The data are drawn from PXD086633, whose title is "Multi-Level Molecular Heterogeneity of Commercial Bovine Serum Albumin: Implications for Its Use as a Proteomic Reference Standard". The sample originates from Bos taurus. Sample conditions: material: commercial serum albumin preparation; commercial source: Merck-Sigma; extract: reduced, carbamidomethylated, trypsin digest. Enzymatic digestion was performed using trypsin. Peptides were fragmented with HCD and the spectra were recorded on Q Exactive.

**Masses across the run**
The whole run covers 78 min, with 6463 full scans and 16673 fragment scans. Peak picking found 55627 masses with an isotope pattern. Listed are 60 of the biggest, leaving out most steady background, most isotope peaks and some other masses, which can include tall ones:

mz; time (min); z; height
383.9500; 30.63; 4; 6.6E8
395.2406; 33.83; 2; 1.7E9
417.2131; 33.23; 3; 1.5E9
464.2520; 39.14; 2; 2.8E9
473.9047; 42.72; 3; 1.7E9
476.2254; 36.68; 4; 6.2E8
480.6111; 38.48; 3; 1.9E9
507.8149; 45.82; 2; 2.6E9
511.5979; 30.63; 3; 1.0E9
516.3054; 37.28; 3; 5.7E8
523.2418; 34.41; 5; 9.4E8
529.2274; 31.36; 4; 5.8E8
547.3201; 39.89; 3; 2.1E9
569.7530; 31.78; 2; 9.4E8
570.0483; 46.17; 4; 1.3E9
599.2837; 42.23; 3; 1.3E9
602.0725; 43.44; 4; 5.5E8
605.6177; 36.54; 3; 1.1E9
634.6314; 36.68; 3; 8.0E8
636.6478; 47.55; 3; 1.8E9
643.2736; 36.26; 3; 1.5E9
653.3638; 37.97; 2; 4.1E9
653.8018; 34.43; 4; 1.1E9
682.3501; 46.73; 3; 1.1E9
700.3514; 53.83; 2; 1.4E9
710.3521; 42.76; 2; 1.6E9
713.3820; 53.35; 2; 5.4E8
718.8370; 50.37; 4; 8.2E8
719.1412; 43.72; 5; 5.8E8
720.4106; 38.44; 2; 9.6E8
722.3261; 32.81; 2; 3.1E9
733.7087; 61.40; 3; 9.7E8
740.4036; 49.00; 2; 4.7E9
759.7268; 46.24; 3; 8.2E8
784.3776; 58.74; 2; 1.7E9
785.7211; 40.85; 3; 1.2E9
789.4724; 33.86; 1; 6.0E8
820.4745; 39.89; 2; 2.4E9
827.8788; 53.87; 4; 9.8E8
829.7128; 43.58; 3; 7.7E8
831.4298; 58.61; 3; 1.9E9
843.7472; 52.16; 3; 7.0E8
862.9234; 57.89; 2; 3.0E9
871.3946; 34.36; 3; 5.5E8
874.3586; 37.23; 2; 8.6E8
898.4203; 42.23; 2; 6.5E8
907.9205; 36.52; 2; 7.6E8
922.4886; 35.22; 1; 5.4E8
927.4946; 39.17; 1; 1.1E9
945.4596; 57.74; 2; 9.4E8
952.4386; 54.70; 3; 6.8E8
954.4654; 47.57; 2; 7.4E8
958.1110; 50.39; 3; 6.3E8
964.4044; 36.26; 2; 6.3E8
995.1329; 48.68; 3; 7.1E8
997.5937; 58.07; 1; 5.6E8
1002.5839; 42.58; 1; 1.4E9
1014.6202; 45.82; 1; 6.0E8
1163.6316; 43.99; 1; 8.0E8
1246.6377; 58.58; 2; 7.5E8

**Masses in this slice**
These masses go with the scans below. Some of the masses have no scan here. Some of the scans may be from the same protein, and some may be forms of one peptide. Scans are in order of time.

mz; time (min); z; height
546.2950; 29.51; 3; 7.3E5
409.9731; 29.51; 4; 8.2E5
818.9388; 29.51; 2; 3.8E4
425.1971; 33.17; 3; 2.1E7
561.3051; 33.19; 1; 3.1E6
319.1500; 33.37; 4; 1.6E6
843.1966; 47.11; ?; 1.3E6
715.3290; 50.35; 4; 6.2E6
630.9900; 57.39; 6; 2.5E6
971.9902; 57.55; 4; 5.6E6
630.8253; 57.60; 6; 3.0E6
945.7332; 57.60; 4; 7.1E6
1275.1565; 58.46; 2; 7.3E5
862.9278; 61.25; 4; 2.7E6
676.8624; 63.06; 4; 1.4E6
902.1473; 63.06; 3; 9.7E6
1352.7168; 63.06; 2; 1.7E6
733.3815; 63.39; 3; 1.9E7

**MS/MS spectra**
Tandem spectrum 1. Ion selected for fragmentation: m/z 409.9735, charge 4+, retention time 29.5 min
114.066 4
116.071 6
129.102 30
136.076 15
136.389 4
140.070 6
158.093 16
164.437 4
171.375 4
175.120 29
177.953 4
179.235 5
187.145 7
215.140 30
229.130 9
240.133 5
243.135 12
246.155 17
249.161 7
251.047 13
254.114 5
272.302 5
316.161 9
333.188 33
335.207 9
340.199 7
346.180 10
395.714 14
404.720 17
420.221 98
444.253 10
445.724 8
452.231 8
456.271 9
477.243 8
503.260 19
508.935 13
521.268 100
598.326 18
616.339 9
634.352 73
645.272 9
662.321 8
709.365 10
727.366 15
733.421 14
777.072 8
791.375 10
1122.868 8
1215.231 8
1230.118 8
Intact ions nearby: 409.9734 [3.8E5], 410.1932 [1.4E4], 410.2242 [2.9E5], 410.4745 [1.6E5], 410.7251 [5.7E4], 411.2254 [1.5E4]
Matches:
1) IETM[+15.9949]REKVLTSSAR, probability 0.99
From: a variant or close relative of Albumin (ALB, P02769)
Annotated peaks:
mz,ion
521.268,y5
420.221,y4
634.352,y6
333.188,y3
215.140,a2
175.120,y1
503.260,y5-18
246.155,y2
158.093,y1-17
733.421,y7
243.135,b2
229.130,y2-17
616.339,y6-18
316.161,y3-17

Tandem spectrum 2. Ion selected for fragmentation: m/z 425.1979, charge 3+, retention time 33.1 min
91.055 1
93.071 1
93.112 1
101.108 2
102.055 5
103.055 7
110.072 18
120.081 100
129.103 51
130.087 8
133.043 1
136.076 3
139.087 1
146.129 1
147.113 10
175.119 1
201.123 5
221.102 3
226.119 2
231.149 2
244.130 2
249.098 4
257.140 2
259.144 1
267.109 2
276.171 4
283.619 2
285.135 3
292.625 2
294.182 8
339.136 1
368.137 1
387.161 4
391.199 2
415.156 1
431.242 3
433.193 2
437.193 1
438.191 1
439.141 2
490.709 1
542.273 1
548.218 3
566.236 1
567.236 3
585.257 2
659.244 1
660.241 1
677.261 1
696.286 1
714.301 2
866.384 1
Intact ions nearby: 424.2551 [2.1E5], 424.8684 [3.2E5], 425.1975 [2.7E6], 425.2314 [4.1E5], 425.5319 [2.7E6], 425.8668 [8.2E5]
Matches:
1) FKDLGEEHFK plus an aluminium ion in place of three protons (+23.958 Da), site not determined, probability 0.90
From: Albumin (ALB, P02769)
Annotated peaks:
mz,ion
120.081,imm F
129.103,y1-18
110.072,imm H
147.113,y1
130.087,y1-17
294.182,y2
102.055,imm E
276.171,b2
249.098,internal-EH-18
387.161,a3
431.242,y3
285.135,internal-HF
439.141,internal-D[+23.9581]LGE
101.108,imm K
267.109,internal-EH
585.257,b5
714.301,b6
257.140,internal-HF-28
542.273,y4-18
415.156,b3
490.709,b8^2
259.144,b2-17
696.286,b6-18
438.191,internal-KD[+23.9581]LG

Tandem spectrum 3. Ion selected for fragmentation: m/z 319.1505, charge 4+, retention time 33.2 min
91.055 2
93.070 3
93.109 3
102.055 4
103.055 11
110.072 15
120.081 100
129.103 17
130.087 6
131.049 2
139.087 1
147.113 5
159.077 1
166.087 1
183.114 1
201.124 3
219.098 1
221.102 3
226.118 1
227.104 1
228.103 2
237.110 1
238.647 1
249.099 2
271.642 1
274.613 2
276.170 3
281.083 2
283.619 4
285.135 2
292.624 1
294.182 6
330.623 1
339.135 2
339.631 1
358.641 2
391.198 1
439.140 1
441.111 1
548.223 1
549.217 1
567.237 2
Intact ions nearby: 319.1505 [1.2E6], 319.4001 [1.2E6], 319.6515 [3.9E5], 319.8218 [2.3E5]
Same neutral mass as scan 2, at another charge and at about the same time. A modification may sit on another residue here, which would move the fragments between the two sites. Recurring here: scan 2's b2, y1 and y2.
Matches:
1) FKDLGEEHFK with an aluminium ion in place of three protons (+23.958 Da) (unlocalised), probability 0.60
From: Albumin (ALB, P02769), if the peptide is right
Annotated peaks:
mz,ion
120.081,imm F
129.103,y1-18
110.072,imm H
294.182,y2
130.087,y1-17
147.113,y1
102.055,imm E
283.619,y4-18^2
276.170,b2
285.135,internal-HF
391.198,b3
292.624,y4^2

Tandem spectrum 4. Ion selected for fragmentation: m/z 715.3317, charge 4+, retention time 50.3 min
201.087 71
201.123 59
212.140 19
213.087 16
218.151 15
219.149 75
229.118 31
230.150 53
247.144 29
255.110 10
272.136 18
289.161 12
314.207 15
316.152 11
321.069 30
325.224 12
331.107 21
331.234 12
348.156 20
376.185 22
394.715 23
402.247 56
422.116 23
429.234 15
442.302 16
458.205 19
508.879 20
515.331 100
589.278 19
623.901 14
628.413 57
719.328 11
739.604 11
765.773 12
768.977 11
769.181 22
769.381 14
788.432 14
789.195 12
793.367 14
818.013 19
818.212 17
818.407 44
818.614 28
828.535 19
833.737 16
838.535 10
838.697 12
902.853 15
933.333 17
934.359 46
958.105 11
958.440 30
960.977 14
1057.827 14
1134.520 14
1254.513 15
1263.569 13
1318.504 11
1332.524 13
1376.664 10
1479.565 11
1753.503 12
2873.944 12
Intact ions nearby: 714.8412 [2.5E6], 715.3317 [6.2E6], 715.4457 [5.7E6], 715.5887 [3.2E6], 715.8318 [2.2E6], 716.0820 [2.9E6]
Matches:
1) C[+57.0215]C[+57.0215]TKPESERM[+15.9949]PC[+57.0215]AEDYLSLILNR, probability 0.90
From: a variant or close relative of Albumin (ALB, P02769)
Annotated peaks:
mz,ion
515.331,y4
628.413,y5
402.247,y3
934.359,b15^2
321.069,b2
422.116,b3
828.535,y7
272.136,y2-17
314.207,internal-LSL
289.161,y2

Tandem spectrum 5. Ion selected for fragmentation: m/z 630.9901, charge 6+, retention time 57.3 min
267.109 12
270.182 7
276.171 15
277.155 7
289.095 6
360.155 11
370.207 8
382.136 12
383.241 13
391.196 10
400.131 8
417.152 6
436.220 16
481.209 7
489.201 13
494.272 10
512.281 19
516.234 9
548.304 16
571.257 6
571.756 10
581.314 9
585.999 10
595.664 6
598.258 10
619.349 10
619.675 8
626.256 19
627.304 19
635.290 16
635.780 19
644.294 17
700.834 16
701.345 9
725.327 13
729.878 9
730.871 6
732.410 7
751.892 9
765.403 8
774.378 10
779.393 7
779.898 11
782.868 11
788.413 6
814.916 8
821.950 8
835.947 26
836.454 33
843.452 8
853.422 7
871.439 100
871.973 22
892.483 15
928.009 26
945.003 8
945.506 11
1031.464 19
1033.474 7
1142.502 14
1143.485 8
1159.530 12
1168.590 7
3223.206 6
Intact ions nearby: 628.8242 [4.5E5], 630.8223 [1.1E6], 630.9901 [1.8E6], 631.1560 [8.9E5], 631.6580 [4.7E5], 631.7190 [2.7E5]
Matches:
1) FKDLGEEHFK[+58.0055]GLVLIAFSQYLQQC[+57.0215]PFDEHVK, probability 0.35
From: Albumin (ALB, P02769), if the peptide is right
Annotated peaks:
mz,ion
871.439,y7
836.454,b14^2
626.256,internal-PFDEH
627.304,y5
512.281,y4
1031.464,y8
635.780,y10-17^2
644.294,y10^2
436.220,y7^2
700.834,y11^2
635.290,y10-18^2
276.171,b2
1142.502,y9-17
725.327,internal-PFDEHV
383.241,y3
489.201,internal-PFDE
1159.530,y9
382.136,internal-DEH
267.109,internal-EH
360.155,internal-PFD
779.898,b13^2
494.272,y4-18
391.196,b3
571.756,y9-17^2
774.378,y6
516.234,y8^2
370.207,internal-LQQ
270.182,internal-GLV
853.422,y7-18
277.155,internal-YL
571.257,y9-18^2
595.664,b15^3
289.095,internal-QC[+57.0215]
417.152,internal-QQC[+57.0215]

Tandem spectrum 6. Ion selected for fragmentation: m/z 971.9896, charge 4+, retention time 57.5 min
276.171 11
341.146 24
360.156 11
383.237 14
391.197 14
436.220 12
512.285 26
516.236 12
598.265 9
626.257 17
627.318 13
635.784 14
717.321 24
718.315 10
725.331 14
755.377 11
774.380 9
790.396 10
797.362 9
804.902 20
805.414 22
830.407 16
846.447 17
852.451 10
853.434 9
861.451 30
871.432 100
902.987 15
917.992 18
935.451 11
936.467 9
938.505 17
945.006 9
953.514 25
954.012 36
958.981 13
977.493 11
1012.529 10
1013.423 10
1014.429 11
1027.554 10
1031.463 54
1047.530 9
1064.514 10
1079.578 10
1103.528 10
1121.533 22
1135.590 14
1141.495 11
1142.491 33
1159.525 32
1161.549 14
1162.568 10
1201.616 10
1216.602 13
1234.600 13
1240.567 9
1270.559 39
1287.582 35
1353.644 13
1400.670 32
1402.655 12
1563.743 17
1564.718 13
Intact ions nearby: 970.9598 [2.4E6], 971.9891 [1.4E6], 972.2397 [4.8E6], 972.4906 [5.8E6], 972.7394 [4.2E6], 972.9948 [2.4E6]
Matches:
1) FKDLGEEHFK[+162.0528]GLVLIAFSQYLQQC[+57.0215]PFDEHVK, probability 0.35
From: Albumin (ALB, P02769), if the peptide is right
Annotated peaks:
mz,ion
871.432,y7
1031.463,y8
1270.559,y10-17
1287.582,y10
1142.491,y9-17
1400.670,y11
1159.525,y9
512.285,y4
626.257,internal-PFDEH
383.237,y3
725.331,internal-PFDEHV
391.197,b3
635.784,y10-17^2
627.318,y5
516.236,y8^2
436.220,y7^2
276.171,b2
1014.429,y8-17
360.156,internal-PFD
1103.528,b9
945.006,b15^2
774.380,y6
853.434,y7-18

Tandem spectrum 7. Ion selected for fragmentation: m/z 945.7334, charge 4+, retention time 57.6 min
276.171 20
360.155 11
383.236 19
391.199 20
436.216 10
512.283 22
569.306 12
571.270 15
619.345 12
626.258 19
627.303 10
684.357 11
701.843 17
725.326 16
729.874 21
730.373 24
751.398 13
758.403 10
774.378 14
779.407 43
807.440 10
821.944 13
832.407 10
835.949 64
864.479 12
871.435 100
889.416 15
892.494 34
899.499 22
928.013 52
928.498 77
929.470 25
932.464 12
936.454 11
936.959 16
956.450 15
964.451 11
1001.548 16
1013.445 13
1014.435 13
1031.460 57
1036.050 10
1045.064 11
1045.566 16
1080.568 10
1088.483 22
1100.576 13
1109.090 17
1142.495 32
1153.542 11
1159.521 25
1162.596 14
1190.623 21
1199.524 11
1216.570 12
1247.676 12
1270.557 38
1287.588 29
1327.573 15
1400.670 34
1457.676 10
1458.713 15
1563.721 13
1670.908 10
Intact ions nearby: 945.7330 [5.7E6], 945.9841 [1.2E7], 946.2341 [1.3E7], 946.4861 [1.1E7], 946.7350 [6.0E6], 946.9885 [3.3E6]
Matches:
1) FKDLGEEHFK[+57.0215]GLVLIAFSQYLQQC[+57.0215]PFDEHVK, probability 0.50
2) FKDLGEEH[+57.0215]FKGLVLIAFSQYLQQC[+57.0215]PFDEHVK, probability 0.10
Too few site-determining ions to place the modification firmly.
From: Albumin (ALB, P02769), if the peptide is right
Annotated peaks for the first candidate:
mz,ion
871.435,y7
835.949,b14^2
1031.460,y8
928.013,b16^2
779.407,b13^2
1270.557,y10-17
892.494,b15^2
1400.670,y11
1142.495,y9-17
1287.588,y10
1159.521,y9
730.373,b12^2 iso1
512.283,y4
729.874,b12^2
1190.623,b20^2
391.199,b3
276.171,b2
383.236,y3
626.258,internal-PFDEH
1109.090,b19^2
1045.566,b18^2 iso1
1001.548,b17^2
725.326,internal-PFDEHV
956.450,b8
774.378,y6
1014.435,y8-17
1563.721,y12
1100.576,b19-17^2
1013.445,y8-18
360.155,internal-PFD
1045.064,b18^2
436.216,y7^2
1036.050,b18-18^2
1670.908,b14
627.303,y5

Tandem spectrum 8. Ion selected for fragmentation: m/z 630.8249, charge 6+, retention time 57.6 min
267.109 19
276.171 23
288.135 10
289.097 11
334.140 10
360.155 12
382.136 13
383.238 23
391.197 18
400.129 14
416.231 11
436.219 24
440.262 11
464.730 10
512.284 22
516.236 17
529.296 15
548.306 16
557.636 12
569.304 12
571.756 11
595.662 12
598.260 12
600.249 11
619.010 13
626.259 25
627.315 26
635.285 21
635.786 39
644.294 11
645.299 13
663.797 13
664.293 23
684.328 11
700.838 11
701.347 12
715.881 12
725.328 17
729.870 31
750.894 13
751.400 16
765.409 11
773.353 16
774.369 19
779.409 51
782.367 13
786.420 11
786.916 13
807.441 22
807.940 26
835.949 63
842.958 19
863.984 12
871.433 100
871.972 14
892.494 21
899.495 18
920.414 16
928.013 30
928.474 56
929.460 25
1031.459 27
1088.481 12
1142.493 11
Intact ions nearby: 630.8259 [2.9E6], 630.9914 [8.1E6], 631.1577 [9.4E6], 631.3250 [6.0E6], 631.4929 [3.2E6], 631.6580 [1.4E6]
Matches:
1) FKDLGEEH[+57.0215]FKGLVLIAFSQYLQQC[+57.0215]PFDEHVK, probability 0.35
2) FKDLGEEHFK[+57.0215]GLVLIAFSQYLQQC[+57.0215]PFDEHVK, probability 0.15
3) FKDLGEE[+57.0215]HFKGLVLIAFSQYLQQC[+57.0215]PFDEHVK, probability 0.10
4) FKDLGE[+57.0215]EHFKGLVLIAFSQYLQQC[+57.0215]PFDEHVK, probability 0.10
Too few site-determining ions to place the modification firmly.
From: Albumin (ALB, P02769), if the peptide is right
Annotated peaks for the first candidate:
mz,ion
871.433,y7
835.949,b14^2
779.409,b13^2
635.786,y10-17^2
729.870,b12^2
928.013,b16^2
1031.459,y8
627.315,y5
626.259,internal-PFDEH
436.219,y7^2
276.171,b2
383.238,y3
512.284,y4
892.494,b15^2
635.285,y10-18^2
267.109,internal-EH
391.197,b3
725.328,internal-PFDEHV
516.236,y8^2
619.010,b16^3
382.136,internal-DEH
782.367,y12^2
557.636,b14^3
360.155,internal-PFD
644.294,y10^2
289.097,internal-QC[+57.0215]
1142.493,y9-17
700.838,y11^2

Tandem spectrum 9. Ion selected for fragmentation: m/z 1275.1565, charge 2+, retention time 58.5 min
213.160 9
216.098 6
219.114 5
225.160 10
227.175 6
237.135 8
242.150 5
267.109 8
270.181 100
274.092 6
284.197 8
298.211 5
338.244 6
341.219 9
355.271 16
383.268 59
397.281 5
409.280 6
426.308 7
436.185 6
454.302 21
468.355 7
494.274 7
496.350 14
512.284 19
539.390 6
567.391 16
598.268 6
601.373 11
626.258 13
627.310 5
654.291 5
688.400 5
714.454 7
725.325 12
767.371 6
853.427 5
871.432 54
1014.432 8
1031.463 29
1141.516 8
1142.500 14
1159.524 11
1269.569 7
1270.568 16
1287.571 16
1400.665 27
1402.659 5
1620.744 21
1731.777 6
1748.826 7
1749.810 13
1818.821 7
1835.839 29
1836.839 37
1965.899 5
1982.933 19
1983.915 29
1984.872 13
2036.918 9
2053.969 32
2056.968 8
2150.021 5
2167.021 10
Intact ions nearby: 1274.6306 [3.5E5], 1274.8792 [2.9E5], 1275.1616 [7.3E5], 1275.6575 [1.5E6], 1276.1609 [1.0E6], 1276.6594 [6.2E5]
Matches: no confident match

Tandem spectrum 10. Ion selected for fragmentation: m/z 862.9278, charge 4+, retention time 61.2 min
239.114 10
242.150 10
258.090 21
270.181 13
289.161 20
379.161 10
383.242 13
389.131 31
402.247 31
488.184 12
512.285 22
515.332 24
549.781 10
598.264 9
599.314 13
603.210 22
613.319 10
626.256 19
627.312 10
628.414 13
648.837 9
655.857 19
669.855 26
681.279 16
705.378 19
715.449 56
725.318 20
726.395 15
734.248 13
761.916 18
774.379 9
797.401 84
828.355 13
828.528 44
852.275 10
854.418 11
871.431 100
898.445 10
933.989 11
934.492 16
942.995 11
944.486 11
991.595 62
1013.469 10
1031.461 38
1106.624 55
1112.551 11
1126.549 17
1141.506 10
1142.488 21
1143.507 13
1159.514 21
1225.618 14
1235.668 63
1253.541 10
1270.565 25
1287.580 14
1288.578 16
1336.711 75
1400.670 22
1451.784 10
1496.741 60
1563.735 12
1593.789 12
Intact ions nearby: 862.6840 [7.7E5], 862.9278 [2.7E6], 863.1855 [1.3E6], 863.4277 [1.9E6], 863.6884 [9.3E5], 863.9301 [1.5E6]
Matches:
1) DLGEEHFKGLVLIAFSQYLQQC[+57.0215]PFDEHVK as its M+1 isotope, probability 0.65
2) DLGEEHFKGLVLIAFSQ[+0.9840]YLQQC[+57.0215]PFDEHVK, probability 0.20
A deamidated peptide is hard to tell from a heavier isotope of the unmodified one.
From: Albumin (ALB, P02769)
Annotated peaks for the first candidate:
mz,ion
871.431,y7
1031.461,y8
669.855,b12^2
1270.565,y10-17
1400.670,y11
512.285,y4
1142.488,y9-17
1159.514,y9
626.256,internal-PFDEH
761.916,b14^2
1126.549,b10
934.492,b17-17^2
681.279,b6
1288.578,y10 iso1
726.395,b13^2
1225.618,b11
1287.580,y10
828.355,b7
270.181,internal-GLV
383.242,y3
1563.735,y12
933.989,b17-18^2
854.418,y7-17
942.995,b17^2
1141.506,y9-18
1451.784,b13
1013.469,b9
613.319,b11^2
379.161,internal-SQY
627.312,y5
774.379,y6

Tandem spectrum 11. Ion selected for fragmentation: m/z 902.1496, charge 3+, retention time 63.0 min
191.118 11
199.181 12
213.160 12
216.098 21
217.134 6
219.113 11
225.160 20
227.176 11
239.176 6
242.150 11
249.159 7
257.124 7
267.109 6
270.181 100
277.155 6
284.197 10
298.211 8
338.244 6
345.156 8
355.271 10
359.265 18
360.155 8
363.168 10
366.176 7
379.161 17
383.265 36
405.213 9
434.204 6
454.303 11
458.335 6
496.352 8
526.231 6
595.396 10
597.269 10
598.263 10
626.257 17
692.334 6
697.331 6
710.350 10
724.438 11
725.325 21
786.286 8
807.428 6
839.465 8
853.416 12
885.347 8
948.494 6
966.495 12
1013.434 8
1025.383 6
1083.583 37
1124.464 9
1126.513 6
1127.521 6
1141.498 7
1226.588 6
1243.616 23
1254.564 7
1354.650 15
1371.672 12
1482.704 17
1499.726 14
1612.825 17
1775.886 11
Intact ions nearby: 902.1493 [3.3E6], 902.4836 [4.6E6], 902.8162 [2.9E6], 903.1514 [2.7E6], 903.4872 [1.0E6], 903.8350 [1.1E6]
Matches:
1) GLVLIAFSQYLQQC[+57.0215]PFDEHVKLV, probability 0.99
From: Albumin (ALB, P02769)
Annotated peaks:
mz,ion
270.181,b3
1083.583,y9
383.265,b4
1243.616,y10
216.098,internal-SQ
725.325,internal-PFDEHV
359.265,y3
1612.825,y13
1482.704,y12-17
626.257,internal-PFDEH
379.161,internal-SQY
1354.650,y11-17
1499.726,y12
199.181,internal-LI-28
1371.672,y11
213.160,y2-18
191.118,internal-AF-28
219.113,internal-AF
242.150,internal-LQ
1775.886,y14
227.176,internal-LI
724.438,y6
355.271,a4
595.396,y5
363.168,internal-FSQ
405.213,internal-QYL
360.155,internal-PFD
298.211,internal-LIA
496.352,b5
839.465,y7
345.156,internal-FSQ-18
366.176,internal-EHV
257.124,internal-QQ
249.159,internal-YL-28
1226.588,y10-17
277.155,internal-YL
458.335,y4
526.231,internal-FSQY
434.204,internal-AFSQ
267.109,internal-EH

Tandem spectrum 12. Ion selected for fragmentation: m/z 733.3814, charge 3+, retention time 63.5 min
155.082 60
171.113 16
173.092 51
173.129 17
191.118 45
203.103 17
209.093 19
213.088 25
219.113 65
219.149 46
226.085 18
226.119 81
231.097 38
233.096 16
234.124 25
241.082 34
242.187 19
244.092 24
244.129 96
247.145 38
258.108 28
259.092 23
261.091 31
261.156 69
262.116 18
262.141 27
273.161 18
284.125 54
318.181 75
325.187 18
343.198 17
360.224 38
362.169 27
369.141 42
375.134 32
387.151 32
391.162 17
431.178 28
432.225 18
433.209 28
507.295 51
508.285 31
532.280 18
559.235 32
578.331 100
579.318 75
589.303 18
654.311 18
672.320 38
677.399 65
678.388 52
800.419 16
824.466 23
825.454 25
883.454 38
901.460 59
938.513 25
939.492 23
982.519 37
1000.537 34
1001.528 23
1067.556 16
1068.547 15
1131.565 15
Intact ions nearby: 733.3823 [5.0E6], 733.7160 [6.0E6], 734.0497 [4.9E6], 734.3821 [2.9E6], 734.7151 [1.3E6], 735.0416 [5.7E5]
Matches: no peptide assigned

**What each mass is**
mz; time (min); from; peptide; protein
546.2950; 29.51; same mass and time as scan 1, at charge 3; IETM[+15.9949]REKVLTSSAR; a variant or close relative of ALB
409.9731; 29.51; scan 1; IETM[+15.9949]REKVLTSSAR; a variant or close relative of ALB
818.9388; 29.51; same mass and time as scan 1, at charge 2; IETM[+15.9949]REKVLTSSAR; a variant or close relative of ALB
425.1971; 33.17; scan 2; FKDLGEEHFK with an aluminium ion in place of three protons (+23.958 Da) (unlocalised); ALB
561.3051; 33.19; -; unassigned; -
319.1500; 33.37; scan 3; FKDLGEEHFK with an aluminium ion in place of three protons (+23.958 Da); the site is not settled (uncertain); ALB, if the peptide is right
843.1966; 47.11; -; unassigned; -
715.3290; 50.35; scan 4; C[+57.0215]C[+57.0215]TKPESERM[+15.9949]PC[+57.0215]AEDYLSLILNR; a variant or close relative of ALB
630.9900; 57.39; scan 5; FKDLGEEHFK[+58.0055]GLVLIAFSQYLQQC[+57.0215]PFDEHVK (only a guess); ALB, if the peptide is right
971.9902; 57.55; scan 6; FKDLGEEHFK[+162.0528]GLVLIAFSQYLQQC[+57.0215]PFDEHVK (only a guess); ALB, if the peptide is right
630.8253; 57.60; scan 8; FKDLGEEH[+57.0215]FKGLVLIAFSQYLQQC[+57.0215]PFDEHVK (only a guess); ALB, if the peptide is right
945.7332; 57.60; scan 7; FKDLGEEHFK[+57.0215]GLVLIAFSQYLQQC[+57.0215]PFDEHVK (uncertain); ALB, if the peptide is right
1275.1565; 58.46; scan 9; unassigned; -
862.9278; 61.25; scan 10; DLGEEHFKGLVLIAFSQYLQQC[+57.0215]PFDEHVK as its M+1 isotope (uncertain); ALB
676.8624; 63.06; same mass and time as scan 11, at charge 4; GLVLIAFSQYLQQC[+57.0215]PFDEHVKLV; ALB
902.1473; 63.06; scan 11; GLVLIAFSQYLQQC[+57.0215]PFDEHVKLV; ALB
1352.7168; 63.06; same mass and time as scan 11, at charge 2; GLVLIAFSQYLQQC[+57.0215]PFDEHVKLV; ALB
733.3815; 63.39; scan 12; unassigned; -

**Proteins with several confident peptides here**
- Scans 1, 2, 4, 10 and 11: 5 peptides of Albumin (ALB, P02769) or of its close relatives. Scans 3, 5, 6, 7 and 8 may belong here too.